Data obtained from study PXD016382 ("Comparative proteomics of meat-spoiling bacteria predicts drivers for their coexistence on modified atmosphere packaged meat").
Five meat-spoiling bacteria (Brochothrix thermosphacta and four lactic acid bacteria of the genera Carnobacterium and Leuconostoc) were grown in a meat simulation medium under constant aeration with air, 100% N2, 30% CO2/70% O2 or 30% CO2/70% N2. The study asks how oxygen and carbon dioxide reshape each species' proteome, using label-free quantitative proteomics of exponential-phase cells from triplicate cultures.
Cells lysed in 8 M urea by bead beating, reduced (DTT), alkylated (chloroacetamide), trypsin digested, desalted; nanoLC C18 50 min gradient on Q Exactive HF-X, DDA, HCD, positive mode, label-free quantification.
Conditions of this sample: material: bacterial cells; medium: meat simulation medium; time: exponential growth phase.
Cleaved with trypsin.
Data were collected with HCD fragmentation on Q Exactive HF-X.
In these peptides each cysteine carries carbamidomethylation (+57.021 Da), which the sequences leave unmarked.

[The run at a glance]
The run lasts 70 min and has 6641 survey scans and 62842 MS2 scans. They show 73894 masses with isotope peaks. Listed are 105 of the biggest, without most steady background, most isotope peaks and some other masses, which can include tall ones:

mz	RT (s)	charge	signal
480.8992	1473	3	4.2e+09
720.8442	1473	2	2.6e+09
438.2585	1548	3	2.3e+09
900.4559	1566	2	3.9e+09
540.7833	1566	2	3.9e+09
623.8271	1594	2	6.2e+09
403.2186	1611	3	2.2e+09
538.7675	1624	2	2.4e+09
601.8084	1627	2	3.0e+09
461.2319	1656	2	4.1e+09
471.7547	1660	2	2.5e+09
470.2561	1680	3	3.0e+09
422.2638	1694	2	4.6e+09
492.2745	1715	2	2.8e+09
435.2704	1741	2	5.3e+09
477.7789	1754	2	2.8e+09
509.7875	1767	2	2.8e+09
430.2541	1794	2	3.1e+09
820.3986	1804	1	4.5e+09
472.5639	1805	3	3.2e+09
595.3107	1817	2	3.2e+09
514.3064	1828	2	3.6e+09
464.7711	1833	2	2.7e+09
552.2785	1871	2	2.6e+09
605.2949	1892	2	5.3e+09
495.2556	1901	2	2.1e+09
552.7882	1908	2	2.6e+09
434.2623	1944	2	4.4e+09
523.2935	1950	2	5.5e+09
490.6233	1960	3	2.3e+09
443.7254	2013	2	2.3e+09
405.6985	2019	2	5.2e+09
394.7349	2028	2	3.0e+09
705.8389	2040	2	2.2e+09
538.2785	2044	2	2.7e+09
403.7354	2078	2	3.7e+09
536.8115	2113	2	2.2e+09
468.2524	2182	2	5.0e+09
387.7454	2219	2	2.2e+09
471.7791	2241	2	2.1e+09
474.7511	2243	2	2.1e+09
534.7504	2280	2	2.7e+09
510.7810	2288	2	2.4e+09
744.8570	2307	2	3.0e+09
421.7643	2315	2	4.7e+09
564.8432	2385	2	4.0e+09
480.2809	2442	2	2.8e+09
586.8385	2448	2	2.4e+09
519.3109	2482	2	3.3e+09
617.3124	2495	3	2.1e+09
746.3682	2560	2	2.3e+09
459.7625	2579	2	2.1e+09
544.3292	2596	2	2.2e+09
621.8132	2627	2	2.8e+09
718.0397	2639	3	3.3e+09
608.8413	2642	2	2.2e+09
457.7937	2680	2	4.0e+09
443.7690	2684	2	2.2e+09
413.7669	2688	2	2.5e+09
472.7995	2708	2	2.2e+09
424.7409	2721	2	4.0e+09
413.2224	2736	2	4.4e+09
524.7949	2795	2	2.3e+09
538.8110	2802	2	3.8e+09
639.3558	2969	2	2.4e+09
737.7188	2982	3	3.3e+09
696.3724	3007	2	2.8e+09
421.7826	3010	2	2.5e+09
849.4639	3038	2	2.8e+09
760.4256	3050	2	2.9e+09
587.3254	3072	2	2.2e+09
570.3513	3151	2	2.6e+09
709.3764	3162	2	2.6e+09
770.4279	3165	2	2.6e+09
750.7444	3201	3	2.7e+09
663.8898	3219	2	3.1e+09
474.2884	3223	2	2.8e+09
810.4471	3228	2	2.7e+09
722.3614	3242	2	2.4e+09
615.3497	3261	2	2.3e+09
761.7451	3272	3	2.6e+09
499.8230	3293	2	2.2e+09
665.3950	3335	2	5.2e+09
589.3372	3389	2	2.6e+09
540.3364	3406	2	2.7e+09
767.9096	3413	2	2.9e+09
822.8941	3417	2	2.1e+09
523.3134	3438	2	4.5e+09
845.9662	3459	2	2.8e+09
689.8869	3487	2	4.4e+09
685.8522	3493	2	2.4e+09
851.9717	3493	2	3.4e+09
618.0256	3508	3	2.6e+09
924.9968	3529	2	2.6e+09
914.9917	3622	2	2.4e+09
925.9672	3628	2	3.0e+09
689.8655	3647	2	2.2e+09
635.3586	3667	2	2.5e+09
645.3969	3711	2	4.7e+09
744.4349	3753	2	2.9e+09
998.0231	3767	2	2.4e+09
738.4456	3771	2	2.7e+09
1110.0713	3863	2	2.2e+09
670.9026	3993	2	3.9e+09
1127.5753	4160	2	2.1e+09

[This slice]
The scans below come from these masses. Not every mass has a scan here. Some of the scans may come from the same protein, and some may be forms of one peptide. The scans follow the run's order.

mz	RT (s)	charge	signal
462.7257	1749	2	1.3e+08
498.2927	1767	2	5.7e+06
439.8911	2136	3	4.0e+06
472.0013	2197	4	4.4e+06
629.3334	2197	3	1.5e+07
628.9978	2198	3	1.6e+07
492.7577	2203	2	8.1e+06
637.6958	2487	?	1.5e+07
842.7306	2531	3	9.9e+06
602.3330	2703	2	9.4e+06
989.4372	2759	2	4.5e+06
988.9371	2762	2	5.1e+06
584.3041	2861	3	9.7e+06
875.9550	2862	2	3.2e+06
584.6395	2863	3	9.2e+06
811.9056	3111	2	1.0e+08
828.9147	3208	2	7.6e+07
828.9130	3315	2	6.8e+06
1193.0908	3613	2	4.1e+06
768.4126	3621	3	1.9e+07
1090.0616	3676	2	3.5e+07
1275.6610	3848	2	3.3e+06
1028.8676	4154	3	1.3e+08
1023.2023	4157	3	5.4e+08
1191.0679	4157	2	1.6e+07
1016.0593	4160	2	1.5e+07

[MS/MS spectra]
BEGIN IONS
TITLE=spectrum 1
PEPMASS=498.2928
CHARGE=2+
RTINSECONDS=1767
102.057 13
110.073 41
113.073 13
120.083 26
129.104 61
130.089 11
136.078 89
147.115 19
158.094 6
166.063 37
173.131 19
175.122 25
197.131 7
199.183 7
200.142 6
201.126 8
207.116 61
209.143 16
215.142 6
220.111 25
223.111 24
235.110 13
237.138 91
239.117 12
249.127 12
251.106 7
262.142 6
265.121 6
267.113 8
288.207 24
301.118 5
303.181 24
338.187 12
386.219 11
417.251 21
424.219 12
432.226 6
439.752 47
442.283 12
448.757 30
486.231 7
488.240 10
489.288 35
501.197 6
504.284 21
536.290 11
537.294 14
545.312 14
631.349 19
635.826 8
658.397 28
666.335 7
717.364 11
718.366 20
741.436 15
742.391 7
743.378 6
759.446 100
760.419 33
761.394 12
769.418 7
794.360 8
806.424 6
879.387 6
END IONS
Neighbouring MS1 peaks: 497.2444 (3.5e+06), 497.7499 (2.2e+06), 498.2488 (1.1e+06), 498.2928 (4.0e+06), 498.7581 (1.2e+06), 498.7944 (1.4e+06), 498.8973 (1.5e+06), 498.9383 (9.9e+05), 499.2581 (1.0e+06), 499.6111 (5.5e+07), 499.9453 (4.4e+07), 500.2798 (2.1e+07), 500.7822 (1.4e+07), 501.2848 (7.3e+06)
Peptide call: VHTLIEQR, very high, 99%
Source protein: TetR/AcrR family transcriptional regulator (RAK27_08980, A0AAW9JU46)
Fragment ions: 175.12 is y1, 303.18 is y2, 432.23 is y3, 545.31 is y4, 658.40 is y5, 759.45 is y6, 448.76 is y7++, 237.14 is b2, 338.19 is b3, 158.09 is y1-NH3, 741.44 is y6-H2O, 439.75 is y7-H2O++, 209.14 is a2, 489.29 is p-H2O++, 102.06 is imm(E), 110.07 is imm(H)

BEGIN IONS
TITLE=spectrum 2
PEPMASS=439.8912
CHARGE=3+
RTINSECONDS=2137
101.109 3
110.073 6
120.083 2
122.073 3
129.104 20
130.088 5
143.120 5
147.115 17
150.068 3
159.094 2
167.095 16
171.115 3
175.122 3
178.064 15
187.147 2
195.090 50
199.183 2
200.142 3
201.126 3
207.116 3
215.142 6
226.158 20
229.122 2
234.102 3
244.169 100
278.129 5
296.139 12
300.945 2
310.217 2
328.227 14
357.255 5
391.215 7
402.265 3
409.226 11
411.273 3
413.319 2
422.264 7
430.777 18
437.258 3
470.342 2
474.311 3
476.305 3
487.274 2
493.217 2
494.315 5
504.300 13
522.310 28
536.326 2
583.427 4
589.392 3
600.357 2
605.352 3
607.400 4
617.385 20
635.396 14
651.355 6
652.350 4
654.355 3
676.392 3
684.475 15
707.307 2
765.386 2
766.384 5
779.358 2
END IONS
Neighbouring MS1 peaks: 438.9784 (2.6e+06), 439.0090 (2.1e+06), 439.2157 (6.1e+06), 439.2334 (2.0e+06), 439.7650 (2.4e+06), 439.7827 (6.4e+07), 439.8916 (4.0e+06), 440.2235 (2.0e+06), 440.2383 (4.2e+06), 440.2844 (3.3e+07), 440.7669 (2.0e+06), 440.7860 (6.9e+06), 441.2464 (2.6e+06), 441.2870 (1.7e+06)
Peptide call: HSACSVAMTVVR, high, 90%
Source protein: DNA polymerase III polC-type (RAK27_10810, A0AAW9K4N2)
Fragment ions: 175.12 is y1, 474.31 is y4, 605.35 is y5, 676.39 is y6, 296.14 is b3, 278.13 is b3-H2O, 110.07 is imm(H)

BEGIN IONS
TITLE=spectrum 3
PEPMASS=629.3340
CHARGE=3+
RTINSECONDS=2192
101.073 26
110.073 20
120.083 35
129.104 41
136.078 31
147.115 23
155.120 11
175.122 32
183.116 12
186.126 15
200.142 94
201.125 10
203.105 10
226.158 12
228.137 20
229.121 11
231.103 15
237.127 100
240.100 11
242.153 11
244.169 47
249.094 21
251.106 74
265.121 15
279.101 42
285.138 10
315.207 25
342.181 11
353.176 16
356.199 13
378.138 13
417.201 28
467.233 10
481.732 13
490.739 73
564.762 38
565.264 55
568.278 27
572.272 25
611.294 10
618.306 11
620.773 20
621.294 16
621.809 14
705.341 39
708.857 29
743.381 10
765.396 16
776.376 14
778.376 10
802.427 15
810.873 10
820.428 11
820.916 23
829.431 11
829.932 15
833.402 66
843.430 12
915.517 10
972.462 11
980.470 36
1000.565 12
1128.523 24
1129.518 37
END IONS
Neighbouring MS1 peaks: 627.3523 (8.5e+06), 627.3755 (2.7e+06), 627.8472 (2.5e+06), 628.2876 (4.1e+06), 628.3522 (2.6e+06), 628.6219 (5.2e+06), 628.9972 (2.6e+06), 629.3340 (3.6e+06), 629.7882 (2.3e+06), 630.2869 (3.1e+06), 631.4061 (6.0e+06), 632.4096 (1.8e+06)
Peptide call: NIQIHGIHEADVQDAPK as its M+1 isotope, very high, 99%
Source protein: DNA polymerase III polC-type (RAK27_10810, A0AAW9K4N2)
Fragment ions: 147.12 is y1, 244.17 is y2, 315.21 is y3, 843.43 is y8, 708.86 is y13++, 765.40 is y14++, 829.43 is y15++, 228.14 is b2, 356.20 is b3, 129.10 is y1-H2O, 226.16 is y2-H2O, 820.43 is y15-H2O++, 820.92 is y15-NH3++, 200.14 is a2, 101.07 is imm(Q), 110.07 is imm(H), 829.93 is y15++ isotope

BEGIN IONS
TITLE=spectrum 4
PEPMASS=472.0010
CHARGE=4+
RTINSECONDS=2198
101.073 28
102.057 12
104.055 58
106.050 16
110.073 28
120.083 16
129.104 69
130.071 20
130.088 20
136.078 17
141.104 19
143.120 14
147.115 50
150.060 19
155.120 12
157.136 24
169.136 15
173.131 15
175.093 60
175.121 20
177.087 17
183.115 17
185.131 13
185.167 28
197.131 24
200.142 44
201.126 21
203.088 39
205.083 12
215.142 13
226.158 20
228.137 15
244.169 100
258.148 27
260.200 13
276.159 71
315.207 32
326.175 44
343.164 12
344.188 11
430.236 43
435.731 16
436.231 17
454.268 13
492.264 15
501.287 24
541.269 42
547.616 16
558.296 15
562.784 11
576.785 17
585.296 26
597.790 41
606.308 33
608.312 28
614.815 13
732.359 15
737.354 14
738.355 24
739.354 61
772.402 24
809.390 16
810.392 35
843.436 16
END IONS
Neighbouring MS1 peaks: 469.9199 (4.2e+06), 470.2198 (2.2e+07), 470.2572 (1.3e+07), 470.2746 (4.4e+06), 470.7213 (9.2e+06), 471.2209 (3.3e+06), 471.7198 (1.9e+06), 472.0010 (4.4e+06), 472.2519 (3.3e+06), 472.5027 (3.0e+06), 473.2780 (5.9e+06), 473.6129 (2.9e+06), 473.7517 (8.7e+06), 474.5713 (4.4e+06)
Peptide call: NIQIHGIHEADVQDAPK, very high, 99%
Source protein: DNA polymerase III polC-type (RAK27_10810, A0AAW9K4N2)
Fragment ions: 147.12 is y1, 244.17 is y2, 315.21 is y3, 430.24 is y4, 558.30 is y5, 772.40 is y7, 843.44 is y8, 228.14 is b2, 614.82 is b11++, 129.10 is y1-H2O, 130.09 is y1-NH3, 226.16 is y2-H2O, 541.27 is y5-NH3, 606.31 is b11-NH3++, 200.14 is a2, 343.16 is internal DVQ, 101.07 is imm(Q), 102.06 is imm(E), 110.07 is imm(H)

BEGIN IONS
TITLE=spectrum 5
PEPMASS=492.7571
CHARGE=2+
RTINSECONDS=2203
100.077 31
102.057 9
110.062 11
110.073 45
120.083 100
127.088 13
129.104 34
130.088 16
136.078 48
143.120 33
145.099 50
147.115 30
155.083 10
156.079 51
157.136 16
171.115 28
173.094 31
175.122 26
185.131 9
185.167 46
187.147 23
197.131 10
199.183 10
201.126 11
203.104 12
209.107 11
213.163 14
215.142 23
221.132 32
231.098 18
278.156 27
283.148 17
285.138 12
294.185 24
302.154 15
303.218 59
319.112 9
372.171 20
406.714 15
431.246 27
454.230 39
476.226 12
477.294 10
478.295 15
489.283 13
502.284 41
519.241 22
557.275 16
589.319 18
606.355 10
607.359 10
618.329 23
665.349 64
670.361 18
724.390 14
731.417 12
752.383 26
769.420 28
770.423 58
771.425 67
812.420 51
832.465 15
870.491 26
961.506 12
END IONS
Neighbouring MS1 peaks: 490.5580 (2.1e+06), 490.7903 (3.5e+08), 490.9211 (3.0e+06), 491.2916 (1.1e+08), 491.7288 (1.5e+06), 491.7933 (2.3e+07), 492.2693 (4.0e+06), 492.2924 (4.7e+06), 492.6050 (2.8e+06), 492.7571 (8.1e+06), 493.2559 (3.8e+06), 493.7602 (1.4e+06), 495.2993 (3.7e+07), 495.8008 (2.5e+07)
Peptide call: ATFYAHFK, very high, 99%
Source protein: TetR/AcrR family transcriptional regulator (RAK27_08980, A0AAW9JU46)
Fragment ions: 147.12 is y1, 294.19 is y2, 431.25 is y3, 502.28 is y4, 665.35 is y5, 812.42 is y6, 406.71 is y6++, 173.09 is b2, 129.10 is y1-H2O, 130.09 is y1-NH3, 155.08 is b2-H2O, 302.15 is b3-H2O, 145.10 is a2, 372.17 is internal YAH, 519.24 is internal FYAH, 110.07 is imm(H), 120.08 is imm(F), 136.08 is imm(Y)

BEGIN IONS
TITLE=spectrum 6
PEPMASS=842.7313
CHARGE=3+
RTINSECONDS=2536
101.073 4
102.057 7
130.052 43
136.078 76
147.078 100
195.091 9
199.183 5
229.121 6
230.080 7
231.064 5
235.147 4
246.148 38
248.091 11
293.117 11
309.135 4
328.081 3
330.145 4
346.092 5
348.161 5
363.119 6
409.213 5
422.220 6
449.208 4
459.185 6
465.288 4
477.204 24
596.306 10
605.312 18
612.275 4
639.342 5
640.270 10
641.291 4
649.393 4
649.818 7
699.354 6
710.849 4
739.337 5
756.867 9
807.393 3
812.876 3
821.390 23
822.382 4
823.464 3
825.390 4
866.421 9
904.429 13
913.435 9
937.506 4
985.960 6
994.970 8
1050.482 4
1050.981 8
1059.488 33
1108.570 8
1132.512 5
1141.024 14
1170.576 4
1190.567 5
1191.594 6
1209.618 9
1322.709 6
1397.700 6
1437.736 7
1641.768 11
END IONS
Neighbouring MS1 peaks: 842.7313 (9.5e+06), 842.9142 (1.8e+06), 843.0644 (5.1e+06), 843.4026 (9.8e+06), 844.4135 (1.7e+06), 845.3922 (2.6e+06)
Peptide call: GHNLKVDYNEQVDEPSYEYVQ, very high, 99%
Source protein: HesB/YadR/YfhF family protein (RAK27_16580, A0AAW9K3B3)
Fragment ions: 147.08 is y1, 246.15 is y2, 409.21 is y3, 195.09 is b2, 309.14 is b3, 422.22 is b4, 649.39 is b6, 1170.58 is b10, 649.82 is b11++, 1397.70 is b12, 699.35 is b12++, 756.87 is b13++, 1641.77 is b14, 821.39 is b14++, 913.44 is b16++, 994.97 is b17++, 1059.49 is b18++, 1141.02 is b19++, 1190.57 is b20++, 130.05 is y1-NH3, 229.12 is y2-NH3, 812.88 is b14-NH3++, 904.43 is b16-H2O++, 985.96 is b17-H2O++, 1050.48 is b18-H2O++, 1050.98 is b18-NH3++, 1132.51 is b19-NH3++, 293.12 is internal YE, 348.16 is internal PSY, 477.20 is internal EPSY, 640.27 is internal PSYEY, 739.34 is internal PSYEYV, 101.07 is imm(Q), 102.06 is imm(E), 136.08 is imm(Y)

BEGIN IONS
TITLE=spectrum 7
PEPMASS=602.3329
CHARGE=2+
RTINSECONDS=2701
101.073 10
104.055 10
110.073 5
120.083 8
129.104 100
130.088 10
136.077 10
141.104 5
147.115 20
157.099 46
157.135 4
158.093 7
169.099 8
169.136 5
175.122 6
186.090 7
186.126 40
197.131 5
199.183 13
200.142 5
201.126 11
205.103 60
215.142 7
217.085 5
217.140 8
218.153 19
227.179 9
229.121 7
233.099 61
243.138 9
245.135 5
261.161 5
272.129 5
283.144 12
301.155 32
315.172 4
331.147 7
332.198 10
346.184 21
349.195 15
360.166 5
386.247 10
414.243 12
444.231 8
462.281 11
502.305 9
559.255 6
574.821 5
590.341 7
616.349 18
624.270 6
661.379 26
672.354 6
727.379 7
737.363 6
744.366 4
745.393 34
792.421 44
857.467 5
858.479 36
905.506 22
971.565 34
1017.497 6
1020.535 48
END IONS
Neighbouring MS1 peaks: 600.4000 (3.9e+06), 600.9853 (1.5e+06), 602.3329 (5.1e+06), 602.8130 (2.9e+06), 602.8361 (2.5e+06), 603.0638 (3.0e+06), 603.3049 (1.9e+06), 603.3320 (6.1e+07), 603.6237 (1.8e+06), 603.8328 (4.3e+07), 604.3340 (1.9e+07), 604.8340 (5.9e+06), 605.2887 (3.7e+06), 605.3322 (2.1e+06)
Peptide call: TMLLENGLNAK, very high, 99%
Source protein: Glycerol dehydrogenase (RAK27_13715, A0AAW9K559)
Fragment ions: 147.12 is y1, 218.15 is y2, 332.20 is y3, 502.31 is y5, 616.35 is y6, 745.39 is y7, 858.48 is y8, 971.57 is y9, 233.10 is b2, 346.18 is b3, 129.10 is y1-H2O, 130.09 is y1-NH3, 200.14 is y2-H2O, 201.13 is y2-NH3, 315.17 is y3-NH3, 727.38 is y7-H2O, 205.10 is a2, 104.06 is imm(M)

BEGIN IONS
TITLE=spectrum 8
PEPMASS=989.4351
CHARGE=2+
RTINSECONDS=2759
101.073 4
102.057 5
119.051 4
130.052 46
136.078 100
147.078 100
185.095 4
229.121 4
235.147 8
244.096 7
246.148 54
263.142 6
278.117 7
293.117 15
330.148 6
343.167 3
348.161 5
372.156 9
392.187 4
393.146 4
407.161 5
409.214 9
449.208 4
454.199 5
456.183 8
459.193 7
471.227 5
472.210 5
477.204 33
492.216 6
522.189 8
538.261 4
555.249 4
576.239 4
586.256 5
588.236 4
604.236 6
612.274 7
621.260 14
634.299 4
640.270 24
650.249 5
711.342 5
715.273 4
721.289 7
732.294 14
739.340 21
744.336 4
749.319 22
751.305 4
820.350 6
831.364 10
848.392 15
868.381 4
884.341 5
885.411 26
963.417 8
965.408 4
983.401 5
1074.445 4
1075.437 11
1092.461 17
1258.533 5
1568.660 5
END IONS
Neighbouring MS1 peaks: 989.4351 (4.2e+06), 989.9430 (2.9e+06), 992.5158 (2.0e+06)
Peptide call: VDYNEQVDEPSYEYVQ as its M+1 isotope, very high, 99%
Source protein: HesB/YadR/YfhF family protein (RAK27_16580, A0AAW9K3B3)
Fragment ions: 147.08 is y1, 246.15 is y2, 409.21 is y3, 538.26 is y4, 885.41 is y7, 492.22 is b4, 621.26 is b5, 749.32 is b6, 848.39 is b7, 963.42 is b8, 1092.46 is b9, 1568.66 is b13, 130.05 is y1-NH3, 229.12 is y2-NH3, 392.19 is y3-NH3, 868.38 is y7-NH3, 604.24 is b5-NH3, 732.29 is b6-NH3, 831.36 is b7-NH3, 1074.45 is b9-H2O, 1075.44 is b9-NH3, 1258.53 is b11-H2O, 185.10 is internal PS, 235.15 is internal YV-CO, 244.10 is internal NE, 263.14 is internal YV, 278.12 is internal YN, 293.12 is internal YE, 330.15 is internal PSY-H2O, 343.17 is internal QVD, 348.16 is internal PSY, 372.16 is internal NEQ, 393.15 is internal DYN, 407.16 is internal YNE, 456.18 is internal YEY, 471.23 is internal NEQV, 472.21 is internal EQVD, 477.20 is internal EPSY, 522.19 is internal DYNE, 555.25 is internal YEYV, 640.27 is internal PSYEY, 739.34 is internal PSYEYV, 101.07 is imm(Q), 102.06 is imm(E), 136.08 is imm(Y)

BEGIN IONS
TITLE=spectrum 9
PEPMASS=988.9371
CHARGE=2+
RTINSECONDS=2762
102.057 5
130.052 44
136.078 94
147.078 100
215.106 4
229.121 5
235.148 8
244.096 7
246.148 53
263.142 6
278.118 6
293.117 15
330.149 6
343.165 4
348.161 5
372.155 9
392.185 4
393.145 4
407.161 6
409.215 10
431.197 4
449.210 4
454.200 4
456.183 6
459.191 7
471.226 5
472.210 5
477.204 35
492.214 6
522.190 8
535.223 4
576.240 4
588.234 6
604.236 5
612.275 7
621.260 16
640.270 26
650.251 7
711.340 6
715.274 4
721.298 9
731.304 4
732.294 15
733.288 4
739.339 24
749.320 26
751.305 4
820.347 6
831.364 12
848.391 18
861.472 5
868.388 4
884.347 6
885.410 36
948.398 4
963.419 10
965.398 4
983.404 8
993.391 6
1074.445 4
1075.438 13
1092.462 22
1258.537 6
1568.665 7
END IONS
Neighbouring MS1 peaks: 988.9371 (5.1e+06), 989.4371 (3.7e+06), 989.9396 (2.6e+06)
Against scan 6, this peptide measures about 549.31 Da lighter. Recurring here: that scan's y1, y2 and y3. Moved by the same mass: scan 6's b10 to 621.26 (b5 here), b12 to 848.39 (b7 here), b14 to 1092.46 (b9 here).
Peptide call: VDYNEQVDEPSYEYVQ, very high, 99%
Source protein: HesB/YadR/YfhF family protein (RAK27_16580, A0AAW9K3B3)
Fragment ions: 147.08 is y1, 246.15 is y2, 409.22 is y3, 885.41 is y7, 215.11 is b2, 492.21 is b4, 621.26 is b5, 749.32 is b6, 848.39 is b7, 963.42 is b8, 1092.46 is b9, 1568.67 is b13, 130.05 is y1-NH3, 229.12 is y2-NH3, 392.19 is y3-NH3, 868.39 is y7-NH3, 604.24 is b5-NH3, 731.30 is b6-H2O, 732.29 is b6-NH3, 831.36 is b7-NH3, 1074.45 is b9-H2O, 1075.44 is b9-NH3, 1258.54 is b11-H2O, 235.15 is internal YV-CO, 244.10 is internal NE, 263.14 is internal YV, 278.12 is internal YN, 293.12 is internal YE, 330.15 is internal PSY-H2O, 343.17 is internal QVD, 348.16 is internal PSY, 372.16 is internal NEQ, 393.15 is internal DYN, 407.16 is internal YNE, 456.18 is internal YEY, 471.23 is internal NEQV, 472.21 is internal EQVD, 477.20 is internal EPSY, 522.19 is internal DYNE, 535.22 is internal YNEQ, 640.27 is internal PSYEY, 739.34 is internal PSYEYV, 102.06 is imm(E), 136.08 is imm(Y)

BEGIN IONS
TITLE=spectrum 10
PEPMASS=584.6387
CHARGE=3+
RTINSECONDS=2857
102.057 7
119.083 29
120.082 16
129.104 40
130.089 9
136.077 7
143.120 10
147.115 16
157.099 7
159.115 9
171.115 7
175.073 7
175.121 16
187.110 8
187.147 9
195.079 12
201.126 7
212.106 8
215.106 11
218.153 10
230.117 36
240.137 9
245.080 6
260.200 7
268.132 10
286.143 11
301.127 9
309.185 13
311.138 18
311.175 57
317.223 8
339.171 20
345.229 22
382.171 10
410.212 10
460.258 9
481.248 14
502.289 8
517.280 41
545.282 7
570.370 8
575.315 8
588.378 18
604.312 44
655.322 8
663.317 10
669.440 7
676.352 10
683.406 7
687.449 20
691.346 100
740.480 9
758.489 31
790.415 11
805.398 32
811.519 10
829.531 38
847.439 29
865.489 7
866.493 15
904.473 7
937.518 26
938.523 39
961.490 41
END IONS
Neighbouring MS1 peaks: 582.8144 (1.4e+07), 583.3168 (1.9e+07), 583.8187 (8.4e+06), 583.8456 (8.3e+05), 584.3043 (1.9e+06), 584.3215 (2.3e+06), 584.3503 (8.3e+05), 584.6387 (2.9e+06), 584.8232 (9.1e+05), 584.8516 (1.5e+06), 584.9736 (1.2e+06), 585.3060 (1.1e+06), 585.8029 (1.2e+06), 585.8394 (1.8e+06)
Peptide call: KWFVDEVGVSSGDAVR as its M+1 isotope, very high, 99%
Source protein: HesB/YadR/YfhF family protein (RAK27_16580, A0AAW9K3B3)
Fragment ions: 175.12 is y1, 345.23 is y3, 460.26 is y4, 517.28 is y5, 604.31 is y6, 691.35 is y7, 790.42 is y8, 847.44 is y9, 676.35 is b5, 805.40 is b6, 904.47 is b7, 961.49 is b8, 481.25 is b8++, 268.13 is internal EVG-H2O, 286.14 is internal EVG, 102.06 is imm(E), 120.08 is imm(F)

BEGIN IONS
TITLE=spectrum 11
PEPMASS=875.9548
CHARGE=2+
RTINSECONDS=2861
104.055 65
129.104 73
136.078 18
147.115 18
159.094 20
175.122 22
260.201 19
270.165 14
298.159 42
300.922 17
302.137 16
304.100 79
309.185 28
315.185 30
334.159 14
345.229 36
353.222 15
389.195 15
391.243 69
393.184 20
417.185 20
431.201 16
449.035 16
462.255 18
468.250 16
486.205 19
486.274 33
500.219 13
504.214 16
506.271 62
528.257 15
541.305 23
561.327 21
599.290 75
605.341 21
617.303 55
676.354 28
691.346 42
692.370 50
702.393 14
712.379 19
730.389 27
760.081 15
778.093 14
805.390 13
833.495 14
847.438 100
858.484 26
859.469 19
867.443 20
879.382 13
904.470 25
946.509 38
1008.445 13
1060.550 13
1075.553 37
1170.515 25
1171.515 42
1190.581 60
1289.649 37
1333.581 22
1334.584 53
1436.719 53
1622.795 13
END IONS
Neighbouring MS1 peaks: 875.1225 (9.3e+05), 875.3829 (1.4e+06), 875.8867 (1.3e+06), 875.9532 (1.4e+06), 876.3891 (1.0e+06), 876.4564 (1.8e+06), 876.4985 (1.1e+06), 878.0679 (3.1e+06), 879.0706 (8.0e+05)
Peptide call: KWFVDEVGVSSGDAVR, very high, 99%
Source protein: HesB/YadR/YfhF family protein (RAK27_16580, A0AAW9K3B3)
Fragment ions: 175.12 is y1, 345.23 is y3, 691.35 is y7, 847.44 is y9, 946.51 is y10, 1075.55 is y11, 1190.58 is y12, 1289.65 is y13, 1436.72 is y14, 1622.80 is y15, 315.19 is b2, 462.26 is b3, 561.33 is b4, 676.35 is b5, 805.39 is b6, 904.47 is b7, 1060.55 is b9, 298.16 is b2-NH3, 867.44 is p-NH3++, 159.09 is imm(W)
Probably co-isolated: GDMIYYQDEEIMDK (2+, m/z 875.39): 147.12 is y1, 304.10 is b3, 393.18 is y3, 417.19 is b4, 506.27 is y4, 879.38 is y7, 1170.52 is y9, 1333.58 is y10

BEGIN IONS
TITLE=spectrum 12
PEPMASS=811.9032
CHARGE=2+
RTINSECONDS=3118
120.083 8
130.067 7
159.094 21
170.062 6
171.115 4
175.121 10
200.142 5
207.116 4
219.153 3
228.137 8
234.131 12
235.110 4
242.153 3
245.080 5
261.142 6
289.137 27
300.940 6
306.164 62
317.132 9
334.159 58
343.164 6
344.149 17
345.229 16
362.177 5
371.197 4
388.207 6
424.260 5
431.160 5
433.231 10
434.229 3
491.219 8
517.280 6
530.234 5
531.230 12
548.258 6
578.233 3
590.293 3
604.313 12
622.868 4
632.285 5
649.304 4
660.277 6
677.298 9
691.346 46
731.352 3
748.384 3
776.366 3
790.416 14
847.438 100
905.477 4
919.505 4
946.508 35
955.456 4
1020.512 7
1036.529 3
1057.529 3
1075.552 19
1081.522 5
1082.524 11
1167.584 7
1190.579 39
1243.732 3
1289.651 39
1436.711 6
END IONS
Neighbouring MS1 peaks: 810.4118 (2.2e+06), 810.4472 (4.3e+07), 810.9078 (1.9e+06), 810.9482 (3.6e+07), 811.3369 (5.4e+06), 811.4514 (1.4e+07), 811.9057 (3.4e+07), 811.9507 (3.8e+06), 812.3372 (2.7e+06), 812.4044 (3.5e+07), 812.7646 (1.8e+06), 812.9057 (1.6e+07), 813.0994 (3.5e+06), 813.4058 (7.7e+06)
Relative to scan 11, the neutral mass is about 128.10 Da lighter. Shared peaks include scan 11's y3, y7, y9, y10, y11, y12, y13 and y14. Shifted by that mass: that scan's b3 to 334.16 (b2 here), b4 to 433.23 (b3 here), b5 to 548.26 (b4 here), b6 to 677.30 (b5 here), b7 to 776.37 (b6 here).
Peptide call: WFVDEVGVSSGDAVR, very high, 99%
Source protein: HesB/YadR/YfhF family protein (RAK27_16580, A0AAW9K3B3)
Fragment ions: 175.12 is y1, 345.23 is y3, 517.28 is y5, 604.31 is y6, 691.35 is y7, 790.42 is y8, 847.44 is y9, 946.51 is y10, 1075.55 is y11, 1190.58 is y12, 1289.65 is y13, 1436.71 is y14, 334.16 is b2, 433.23 is b3, 548.26 is b4, 677.30 is b5, 776.37 is b6, 306.16 is a2, 649.30 is a5, 171.12 is internal AV, 245.08 is internal DE, 343.16 is internal GDAV, 344.15 is internal VDE, 362.18 is internal FVD, 491.22 is internal FVDE, 120.08 is imm(F), 159.09 is imm(W)

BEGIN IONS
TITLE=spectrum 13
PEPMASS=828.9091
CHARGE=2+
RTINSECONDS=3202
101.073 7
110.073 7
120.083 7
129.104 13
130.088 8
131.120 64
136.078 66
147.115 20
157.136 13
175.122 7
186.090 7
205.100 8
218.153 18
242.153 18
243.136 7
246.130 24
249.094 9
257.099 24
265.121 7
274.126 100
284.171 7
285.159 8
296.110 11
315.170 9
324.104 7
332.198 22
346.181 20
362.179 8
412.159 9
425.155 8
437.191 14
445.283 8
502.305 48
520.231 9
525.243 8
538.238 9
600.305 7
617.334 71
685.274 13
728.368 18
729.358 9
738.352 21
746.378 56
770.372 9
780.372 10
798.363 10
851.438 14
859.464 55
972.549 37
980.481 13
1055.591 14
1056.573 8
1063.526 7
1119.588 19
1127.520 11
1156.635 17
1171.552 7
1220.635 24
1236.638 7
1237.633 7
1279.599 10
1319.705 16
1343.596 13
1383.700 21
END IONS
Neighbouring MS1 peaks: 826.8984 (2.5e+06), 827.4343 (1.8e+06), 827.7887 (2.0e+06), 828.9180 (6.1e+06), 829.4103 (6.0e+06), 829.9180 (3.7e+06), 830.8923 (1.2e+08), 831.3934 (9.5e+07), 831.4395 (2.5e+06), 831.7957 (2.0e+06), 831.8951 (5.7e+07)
Against scan 7, this peptide measures about 453.15 Da heavier. Recurring here: that scan's y1, y2, y3 and y5.
Peptide call: LCYTM(ox)LLEN(deam)GLNAK, very high, 99%
Source protein: Glycerol dehydrogenase (RAK27_13715, A0AAW9K559)
Fragment ions: 147.12 is y1, 218.15 is y2, 332.20 is y3, 445.28 is y4, 502.31 is y5, 617.33 is y6, 746.38 is y7, 859.46 is y8, 972.55 is y9, 1119.59 is y10, 1220.64 is y11, 1383.70 is y12, 274.13 is b2, 437.19 is b3, 538.24 is b4, 685.27 is b5, 798.36 is b6, 129.10 is y1-H2O, 130.09 is y1-NH3, 315.17 is y3-NH3, 600.31 is y6-NH3, 728.37 is y7-H2O, 729.36 is y7-NH3, 1055.59 is y10-CH4SO, 1156.64 is y11-CH4SO, 1319.71 is y12-CH4SO, 520.23 is b4-H2O, 246.13 is a2, 770.37 is a6, 186.09 is internal NA, 243.14 is internal LE, 249.09 is internal TM(ox), 265.12 is internal YT, 285.16 is internal GLN, 296.11 is internal CY-CO, 324.10 is internal CY, 362.18 is internal TM(ox)L, 412.16 is internal YTM(ox), 425.16 is internal CYT, 525.24 is internal YTM(ox)L, 136.08 is imm(Y)

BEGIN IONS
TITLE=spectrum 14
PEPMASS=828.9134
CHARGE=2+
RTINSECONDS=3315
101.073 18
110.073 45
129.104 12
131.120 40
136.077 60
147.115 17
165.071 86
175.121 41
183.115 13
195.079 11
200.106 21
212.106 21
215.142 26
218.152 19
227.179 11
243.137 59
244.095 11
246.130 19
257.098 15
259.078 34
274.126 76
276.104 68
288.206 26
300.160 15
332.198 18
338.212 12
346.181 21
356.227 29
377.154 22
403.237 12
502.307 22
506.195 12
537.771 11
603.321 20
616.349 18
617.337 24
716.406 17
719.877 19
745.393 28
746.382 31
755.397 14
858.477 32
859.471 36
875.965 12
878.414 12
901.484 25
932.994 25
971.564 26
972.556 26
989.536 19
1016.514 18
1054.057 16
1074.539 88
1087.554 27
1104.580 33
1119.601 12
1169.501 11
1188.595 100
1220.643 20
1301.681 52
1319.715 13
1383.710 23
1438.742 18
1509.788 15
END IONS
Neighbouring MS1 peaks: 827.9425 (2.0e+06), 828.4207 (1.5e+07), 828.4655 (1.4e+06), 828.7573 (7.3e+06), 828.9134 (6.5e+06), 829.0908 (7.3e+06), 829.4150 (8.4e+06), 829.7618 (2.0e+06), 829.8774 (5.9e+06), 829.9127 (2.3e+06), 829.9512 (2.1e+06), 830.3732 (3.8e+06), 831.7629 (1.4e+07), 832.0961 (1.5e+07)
Same precursor as scan 13, but 2 min later. Shared peaks include that scan's y5, y6, y7, y8, y9, y10, y11 and y12.
Peptide call: LCYTM(ox)LLEN(deam)GLNAK, high, 95%
Source protein: Glycerol dehydrogenase (RAK27_13715, A0AAW9K559)
Fragment ions: 147.12 is y1, 218.15 is y2, 332.20 is y3, 502.31 is y5, 617.34 is y6, 746.38 is y7, 859.47 is y8, 972.56 is y9, 1119.60 is y10, 1220.64 is y11, 1383.71 is y12, 274.13 is b2, 129.10 is y1-H2O, 246.13 is a2, 136.08 is imm(Y)

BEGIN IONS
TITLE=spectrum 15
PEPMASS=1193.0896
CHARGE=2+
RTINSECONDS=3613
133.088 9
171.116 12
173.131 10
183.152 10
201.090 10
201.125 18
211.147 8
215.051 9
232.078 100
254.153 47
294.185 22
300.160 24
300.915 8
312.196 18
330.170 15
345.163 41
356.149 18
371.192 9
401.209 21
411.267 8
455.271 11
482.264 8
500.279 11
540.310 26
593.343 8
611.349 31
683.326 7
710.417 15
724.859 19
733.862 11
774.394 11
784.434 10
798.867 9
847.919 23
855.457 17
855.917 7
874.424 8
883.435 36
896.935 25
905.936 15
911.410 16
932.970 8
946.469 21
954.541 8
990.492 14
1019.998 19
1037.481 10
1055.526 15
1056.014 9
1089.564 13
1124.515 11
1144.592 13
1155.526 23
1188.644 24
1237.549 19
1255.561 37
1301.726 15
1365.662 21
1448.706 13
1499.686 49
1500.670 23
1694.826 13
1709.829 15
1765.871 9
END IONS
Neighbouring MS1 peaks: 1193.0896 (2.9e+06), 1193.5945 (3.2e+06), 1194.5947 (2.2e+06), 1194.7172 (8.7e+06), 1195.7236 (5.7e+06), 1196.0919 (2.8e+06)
Peptide call: ACIPEESIHSMPFPITVEAVAS, high, 90%
Source protein: Glycerol dehydrogenase (RAK27_13715, A0AAW9K559)
Fragment ions: 232.08 is b2, 345.16 is b3, 1037.48 is b9, 1124.52 is b10, 1255.56 is b11, 1499.69 is b13, 798.87 is b14++, 1709.83 is b15, 905.94 is b16++, 1020.00 is b18++, 1055.53 is b19++, 1237.55 is b11-H2O, 896.94 is b16-H2O++, 946.47 is b17-H2O++, 294.19 is internal PIT-H2O, 300.16 is internal VEA, 312.20 is internal PIT, 330.17 is internal ESI, 356.15 is internal PEE, 401.21 is internal TVEA, 411.27 is internal PITV, 455.27 is internal PFPI, 540.31 is internal PITVE, 611.35 is internal PITVEA

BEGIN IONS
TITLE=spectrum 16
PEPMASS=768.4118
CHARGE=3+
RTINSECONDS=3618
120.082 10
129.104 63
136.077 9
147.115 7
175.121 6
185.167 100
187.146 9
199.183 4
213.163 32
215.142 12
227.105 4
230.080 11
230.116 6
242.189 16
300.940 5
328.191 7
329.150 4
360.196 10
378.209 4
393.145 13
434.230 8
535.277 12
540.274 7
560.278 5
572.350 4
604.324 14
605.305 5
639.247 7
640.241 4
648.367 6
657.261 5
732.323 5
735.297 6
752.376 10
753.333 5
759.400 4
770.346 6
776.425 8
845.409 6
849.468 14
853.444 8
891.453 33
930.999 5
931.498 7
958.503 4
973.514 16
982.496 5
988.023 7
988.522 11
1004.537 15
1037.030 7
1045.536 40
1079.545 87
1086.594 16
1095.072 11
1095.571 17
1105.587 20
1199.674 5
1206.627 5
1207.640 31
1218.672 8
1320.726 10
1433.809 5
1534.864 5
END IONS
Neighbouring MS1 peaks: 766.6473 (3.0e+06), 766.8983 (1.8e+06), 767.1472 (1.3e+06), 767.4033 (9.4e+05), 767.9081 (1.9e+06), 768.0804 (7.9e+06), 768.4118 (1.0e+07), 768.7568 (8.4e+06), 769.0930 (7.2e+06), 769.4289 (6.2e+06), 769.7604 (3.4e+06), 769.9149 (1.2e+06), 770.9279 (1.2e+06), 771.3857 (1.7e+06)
Peptide call: IVDNYYTLIKPETPFFWR as its M+1 isotope, very high, 99%
Source protein: DNA polymerase III polC-type (RAK27_10810, A0AAW9K4N2)
Fragment ions: 175.12 is y1, 853.44 is y6, 1079.55 is y8, 540.27 is y8++, 1207.64 is y9, 604.32 is y9++, 1433.81 is y11, 1534.86 is y12, 849.47 is y13++, 931.00 is y14++, 988.02 is y15++, 1045.54 is y16++, 1095.07 is y17++, 213.16 is b2, 328.19 is b3, 605.31 is b5, 982.50 is b8, 1320.73 is b11, 1037.03 is y16-NH3++, 185.17 is a2, 187.15 is internal TL-CO, 215.14 is internal TL, 227.11 is internal PE, 230.08 is internal DN, 242.19 is internal IK, 329.15 is internal VDN, 360.20 is internal YTL-H2O, 378.21 is internal YTL, 393.15 is internal DNY, 120.08 is imm(F), 136.08 is imm(Y), 931.50 is y14++ isotope, 988.52 is y15++ isotope, 1095.57 is y17++ isotope

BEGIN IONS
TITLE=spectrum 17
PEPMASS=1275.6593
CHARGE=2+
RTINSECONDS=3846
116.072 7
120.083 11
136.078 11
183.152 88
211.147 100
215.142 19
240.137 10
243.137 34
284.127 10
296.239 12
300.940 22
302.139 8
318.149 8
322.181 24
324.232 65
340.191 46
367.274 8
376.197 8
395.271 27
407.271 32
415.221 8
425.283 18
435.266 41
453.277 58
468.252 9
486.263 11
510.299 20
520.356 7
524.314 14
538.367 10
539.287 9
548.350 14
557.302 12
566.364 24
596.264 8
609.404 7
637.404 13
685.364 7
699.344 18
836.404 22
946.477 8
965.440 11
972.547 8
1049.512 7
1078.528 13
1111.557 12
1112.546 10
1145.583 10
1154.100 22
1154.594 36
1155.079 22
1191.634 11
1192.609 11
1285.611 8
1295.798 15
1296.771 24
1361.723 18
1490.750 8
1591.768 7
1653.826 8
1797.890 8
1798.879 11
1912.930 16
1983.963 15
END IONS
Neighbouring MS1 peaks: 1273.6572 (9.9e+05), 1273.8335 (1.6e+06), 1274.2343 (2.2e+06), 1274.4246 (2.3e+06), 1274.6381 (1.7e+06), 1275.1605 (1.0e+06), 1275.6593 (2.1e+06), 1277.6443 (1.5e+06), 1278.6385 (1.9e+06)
Peptide call: no confident match

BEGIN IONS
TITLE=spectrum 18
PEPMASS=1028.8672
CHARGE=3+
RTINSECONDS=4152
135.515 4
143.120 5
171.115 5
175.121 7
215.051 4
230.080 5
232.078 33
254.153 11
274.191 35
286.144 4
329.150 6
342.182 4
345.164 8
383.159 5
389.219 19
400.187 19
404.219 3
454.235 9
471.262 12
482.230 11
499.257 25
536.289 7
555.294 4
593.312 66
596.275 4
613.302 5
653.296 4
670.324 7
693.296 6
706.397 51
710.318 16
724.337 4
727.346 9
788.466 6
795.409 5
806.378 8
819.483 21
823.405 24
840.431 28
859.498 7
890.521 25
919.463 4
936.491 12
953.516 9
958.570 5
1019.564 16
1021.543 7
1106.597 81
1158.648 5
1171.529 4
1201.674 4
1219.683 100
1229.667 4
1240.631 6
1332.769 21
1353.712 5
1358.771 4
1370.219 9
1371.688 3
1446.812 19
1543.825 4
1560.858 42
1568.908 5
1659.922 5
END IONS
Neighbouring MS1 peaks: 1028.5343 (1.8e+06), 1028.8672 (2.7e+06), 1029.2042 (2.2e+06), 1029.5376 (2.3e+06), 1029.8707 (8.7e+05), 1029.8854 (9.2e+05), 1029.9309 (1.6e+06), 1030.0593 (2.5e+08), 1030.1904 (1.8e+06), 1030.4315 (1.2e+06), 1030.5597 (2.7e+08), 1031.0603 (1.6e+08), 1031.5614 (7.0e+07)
Peptide call: ACIPEESIHSM(ox)PFPITVEAVASALLAADK as its M+1 isotope, high, 90%
Source protein: Glycerol dehydrogenase (RAK27_13715, A0AAW9K559)
Fragment ions: 404.22 is y4, 788.47 is y8, 859.50 is y9, 958.57 is y10, 1158.65 is y12, 1358.77 is y14, 1568.91 is y16, 1370.22 is y26++, 232.08 is b2, 345.16 is b3

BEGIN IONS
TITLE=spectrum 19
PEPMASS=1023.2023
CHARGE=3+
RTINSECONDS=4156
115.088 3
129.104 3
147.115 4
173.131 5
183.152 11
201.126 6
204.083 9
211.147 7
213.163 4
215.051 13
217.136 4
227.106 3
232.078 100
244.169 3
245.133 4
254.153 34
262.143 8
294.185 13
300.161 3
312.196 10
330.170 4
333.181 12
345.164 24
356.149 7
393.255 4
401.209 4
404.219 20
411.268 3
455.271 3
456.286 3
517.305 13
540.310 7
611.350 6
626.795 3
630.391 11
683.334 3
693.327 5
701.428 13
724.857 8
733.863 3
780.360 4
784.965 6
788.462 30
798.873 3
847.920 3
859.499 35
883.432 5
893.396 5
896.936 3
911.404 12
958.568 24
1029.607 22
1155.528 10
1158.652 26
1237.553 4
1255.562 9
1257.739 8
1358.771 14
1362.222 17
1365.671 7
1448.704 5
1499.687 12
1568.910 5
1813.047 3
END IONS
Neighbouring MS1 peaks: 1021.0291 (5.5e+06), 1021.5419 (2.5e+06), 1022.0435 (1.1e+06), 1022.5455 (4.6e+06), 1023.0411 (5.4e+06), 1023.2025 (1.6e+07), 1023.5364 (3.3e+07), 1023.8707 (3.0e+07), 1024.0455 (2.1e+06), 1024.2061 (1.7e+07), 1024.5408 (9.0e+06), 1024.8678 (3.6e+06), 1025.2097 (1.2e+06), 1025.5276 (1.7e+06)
Relative to scan 15, the neutral mass is about 682.42 Da heavier. The peaks in common include that scan's b2, b3, b11, b13 and b14++.
Peptide call: ACIPEESIHSMPFPITVEAVASALLAADK, very high, 99%
Source protein: Glycerol dehydrogenase (RAK27_13715, A0AAW9K559)
Fragment ions: 147.12 is y1, 262.14 is y2, 333.18 is y3, 404.22 is y4, 517.31 is y5, 630.39 is y6, 701.43 is y7, 788.46 is y8, 859.50 is y9, 958.57 is y10, 1029.61 is y11, 1158.65 is y12, 1358.77 is y14, 1568.91 is y16, 784.97 is y16++, 1813.05 is y18, 1362.22 is y26++, 232.08 is b2, 345.16 is b3, 1255.56 is b11, 1499.69 is b13, 798.87 is b14++, 129.10 is y1-H2O, 1237.55 is b11-H2O, 896.94 is b16-H2O++, 204.08 is a2, 173.13 is internal SI-CO, 183.15 is internal IP-CO, 201.13 is internal SI, 211.15 is internal IP, 217.14 is internal PF-CO, 227.11 is internal PE, 245.13 is internal PF, 294.19 is internal PIT-H2O, 300.16 is internal VEA, 312.20 is internal PIT, 330.17 is internal ESI, 356.15 is internal PEE, 401.21 is internal TVEA, 411.27 is internal PITV, 455.27 is internal PFPI, 540.31 is internal PITVE, 611.35 is internal PITVEA, 693.33 is internal PEESIH

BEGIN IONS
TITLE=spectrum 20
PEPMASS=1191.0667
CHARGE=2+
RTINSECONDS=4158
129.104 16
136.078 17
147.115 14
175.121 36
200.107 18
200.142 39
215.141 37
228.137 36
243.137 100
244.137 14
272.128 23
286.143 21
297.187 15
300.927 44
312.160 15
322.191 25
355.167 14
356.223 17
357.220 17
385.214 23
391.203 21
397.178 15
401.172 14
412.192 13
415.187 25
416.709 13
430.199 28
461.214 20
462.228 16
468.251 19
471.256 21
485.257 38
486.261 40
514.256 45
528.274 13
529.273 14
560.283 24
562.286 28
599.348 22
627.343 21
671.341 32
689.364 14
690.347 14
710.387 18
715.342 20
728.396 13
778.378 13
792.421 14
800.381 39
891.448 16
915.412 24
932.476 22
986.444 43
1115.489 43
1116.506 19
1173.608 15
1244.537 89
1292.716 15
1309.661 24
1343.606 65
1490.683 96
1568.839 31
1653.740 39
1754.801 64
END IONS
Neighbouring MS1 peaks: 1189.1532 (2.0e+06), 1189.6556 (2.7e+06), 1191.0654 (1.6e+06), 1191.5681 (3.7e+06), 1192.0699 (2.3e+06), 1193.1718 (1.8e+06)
Peptide call: IELDGVTYFVEEADEWYFR, very high, 99%
Source protein: HesB/YadR/YfhF family protein (RAK27_16580, A0AAW9K3B3)
Fragment ions: 175.12 is y1, 322.19 is y2, 485.26 is y3, 671.34 is y4, 800.38 is y5, 915.41 is y6, 986.44 is y7, 1115.49 is y8, 1244.54 is y9, 1343.61 is y10, 1490.68 is y11, 1653.74 is y12, 1754.80 is y13, 243.14 is b2, 356.22 is b3, 471.26 is b4, 528.27 is b5, 627.34 is b6, 728.40 is b7, 891.45 is b8, 710.39 is b7-H2O, 215.14 is a2, 599.35 is a6, 272.13 is internal DGV, 286.14 is internal LDG, 385.21 is internal LDGV, 412.19 is internal TYF, 415.19 is internal ELDG, 136.08 is imm(Y)

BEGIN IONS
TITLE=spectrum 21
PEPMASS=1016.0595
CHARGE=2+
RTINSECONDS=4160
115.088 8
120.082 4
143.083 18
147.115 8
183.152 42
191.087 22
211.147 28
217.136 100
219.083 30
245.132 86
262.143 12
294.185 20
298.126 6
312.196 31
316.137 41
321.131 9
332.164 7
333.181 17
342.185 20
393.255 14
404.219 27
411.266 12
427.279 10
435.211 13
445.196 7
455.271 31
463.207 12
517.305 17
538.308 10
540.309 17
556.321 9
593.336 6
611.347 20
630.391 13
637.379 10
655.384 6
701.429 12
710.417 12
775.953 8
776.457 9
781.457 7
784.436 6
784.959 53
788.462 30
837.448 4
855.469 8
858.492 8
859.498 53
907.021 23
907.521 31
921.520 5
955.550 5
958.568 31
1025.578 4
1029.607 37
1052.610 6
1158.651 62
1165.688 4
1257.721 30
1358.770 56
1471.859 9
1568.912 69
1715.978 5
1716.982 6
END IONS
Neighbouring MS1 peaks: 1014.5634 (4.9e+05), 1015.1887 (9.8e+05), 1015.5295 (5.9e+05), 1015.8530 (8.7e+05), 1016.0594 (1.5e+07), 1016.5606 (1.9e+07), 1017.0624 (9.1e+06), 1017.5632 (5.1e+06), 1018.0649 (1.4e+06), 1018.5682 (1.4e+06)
Compared with scan 19, the neutral mass is about 1036.48 Da lighter. Recurring here: scan 19's y8, y9, y10, y11, y12, y14, y16 and y16++. Moved by the same mass: scan 19's b11 to 219.08 (b2 here), b13 to 463.21 (b4 here).
Peptide call: SMPFPITVEAVASALLAADK, very high, 99%
Source protein: Glycerol dehydrogenase (RAK27_13715, A0AAW9K559)
Fragment ions: 147.12 is y1, 262.14 is y2, 333.18 is y3, 404.22 is y4, 517.31 is y5, 630.39 is y6, 701.43 is y7, 788.46 is y8, 859.50 is y9, 958.57 is y10, 1029.61 is y11, 1158.65 is y12, 1257.72 is y13, 1358.77 is y14, 1471.86 is y15, 1568.91 is y16, 784.96 is y16++, 1715.98 is y17, 858.49 is y17++, 907.02 is y18++, 219.08 is b2, 316.14 is b3, 463.21 is b4, 775.95 is y16-H2O++, 298.13 is b3-H2O, 445.20 is b4-H2O, 191.09 is a2, 435.21 is a4, 115.09 is internal AA-CO, 143.08 is internal AA, 183.15 is internal PI-CO, 211.15 is internal PI, 217.14 is internal PF-CO, 245.13 is internal PF, 294.19 is internal PIT-H2O, 312.20 is internal PIT, 342.19 is internal PFP, 411.27 is internal PITV, 455.27 is internal PFPI, 540.31 is internal PITVE, 556.32 is internal PFPIT, 611.35 is internal PITVEA, 120.08 is imm(F), 776.46 is y16-H2O++ isotope, 907.52 is y18++ isotope, 1716.98 is y17 isotope

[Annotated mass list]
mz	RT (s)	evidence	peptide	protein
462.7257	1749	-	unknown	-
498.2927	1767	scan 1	VHTLIEQR	TetR/AcrR family transcriptional regulator (A0AAW9JU46)
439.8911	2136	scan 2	HSACSVAMTVVR	DNA polymerase III polC-type (A0AAW9K4N2)
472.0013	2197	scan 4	NIQIHGIHEADVQDAPK	DNA polymerase III polC-type (A0AAW9K4N2)
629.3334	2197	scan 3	NIQIHGIHEADVQDAPK as its M+1 isotope	DNA polymerase III polC-type (A0AAW9K4N2)
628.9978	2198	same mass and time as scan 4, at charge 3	NIQIHGIHEADVQDAPK	DNA polymerase III polC-type (A0AAW9K4N2)
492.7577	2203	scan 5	ATFYAHFK	TetR/AcrR family transcriptional regulator (A0AAW9JU46)
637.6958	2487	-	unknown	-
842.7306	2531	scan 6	GHNLKVDYNEQVDEPSYEYVQ	HesB/YadR/YfhF family protein (A0AAW9K3B3)
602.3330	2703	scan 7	TMLLENGLNAK	Glycerol dehydrogenase (A0AAW9K559)
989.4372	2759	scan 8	VDYNEQVDEPSYEYVQ as its M+1 isotope	HesB/YadR/YfhF family protein (A0AAW9K3B3)
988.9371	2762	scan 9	VDYNEQVDEPSYEYVQ	HesB/YadR/YfhF family protein (A0AAW9K3B3)
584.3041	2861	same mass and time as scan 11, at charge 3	KWFVDEVGVSSGDAVR	HesB/YadR/YfhF family protein (A0AAW9K3B3)
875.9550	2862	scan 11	KWFVDEVGVSSGDAVR	HesB/YadR/YfhF family protein (A0AAW9K3B3)
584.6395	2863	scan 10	KWFVDEVGVSSGDAVR as its M+1 isotope	HesB/YadR/YfhF family protein (A0AAW9K3B3)
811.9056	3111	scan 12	WFVDEVGVSSGDAVR	HesB/YadR/YfhF family protein (A0AAW9K3B3)
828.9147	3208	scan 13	LCYTM(ox)LLEN(deam)GLNAK	Glycerol dehydrogenase (A0AAW9K559)
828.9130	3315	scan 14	LCYTM(ox)LLEN(deam)GLNAK	Glycerol dehydrogenase (A0AAW9K559)
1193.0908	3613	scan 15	ACIPEESIHSMPFPITVEAVAS	Glycerol dehydrogenase (A0AAW9K559)
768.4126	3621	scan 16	IVDNYYTLIKPETPFFWR as its M+1 isotope	DNA polymerase III polC-type (A0AAW9K4N2)
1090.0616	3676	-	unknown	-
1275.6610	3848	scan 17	unknown	-
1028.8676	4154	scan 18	ACIPEESIHSM(ox)PFPITVEAVASALLAADK as its M+1 isotope	Glycerol dehydrogenase (A0AAW9K559)
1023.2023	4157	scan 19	ACIPEESIHSMPFPITVEAVASALLAADK	Glycerol dehydrogenase (A0AAW9K559)
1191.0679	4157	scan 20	IELDGVTYFVEEADEWYFR	HesB/YadR/YfhF family protein (A0AAW9K3B3)
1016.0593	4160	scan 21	SMPFPITVEAVASALLAADK	Glycerol dehydrogenase (A0AAW9K559)

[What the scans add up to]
- Scans 1 and 5: 2 peptides of TetR/AcrR family transcriptional regulator (RAK27_08980, A0AAW9JU46). These scans cover residues 49-56 and 127-134 of its 205 residues.
- Scans 2, 3, 4 and 16: 3 peptides of DNA polymerase III polC-type (RAK27_10810, A0AAW9K4N2). These scans cover residues 19-30 and 34-68 of its 180 residues.
- Scans 6, 8, 9, 10, 11, 12 and 20: 5 peptides of HesB/YadR/YfhF family protein (RAK27_16580, A0AAW9K3B3). These scans cover residues 11-26 and 57-96 of its 96 residues.
- Scans 7, 13, 14, 15, 18, 19 and 21: 5 peptides of Glycerol dehydrogenase (RAK27_13715, A0AAW9K559). These scans cover residues 215-228 and 339-367 of its 377 residues.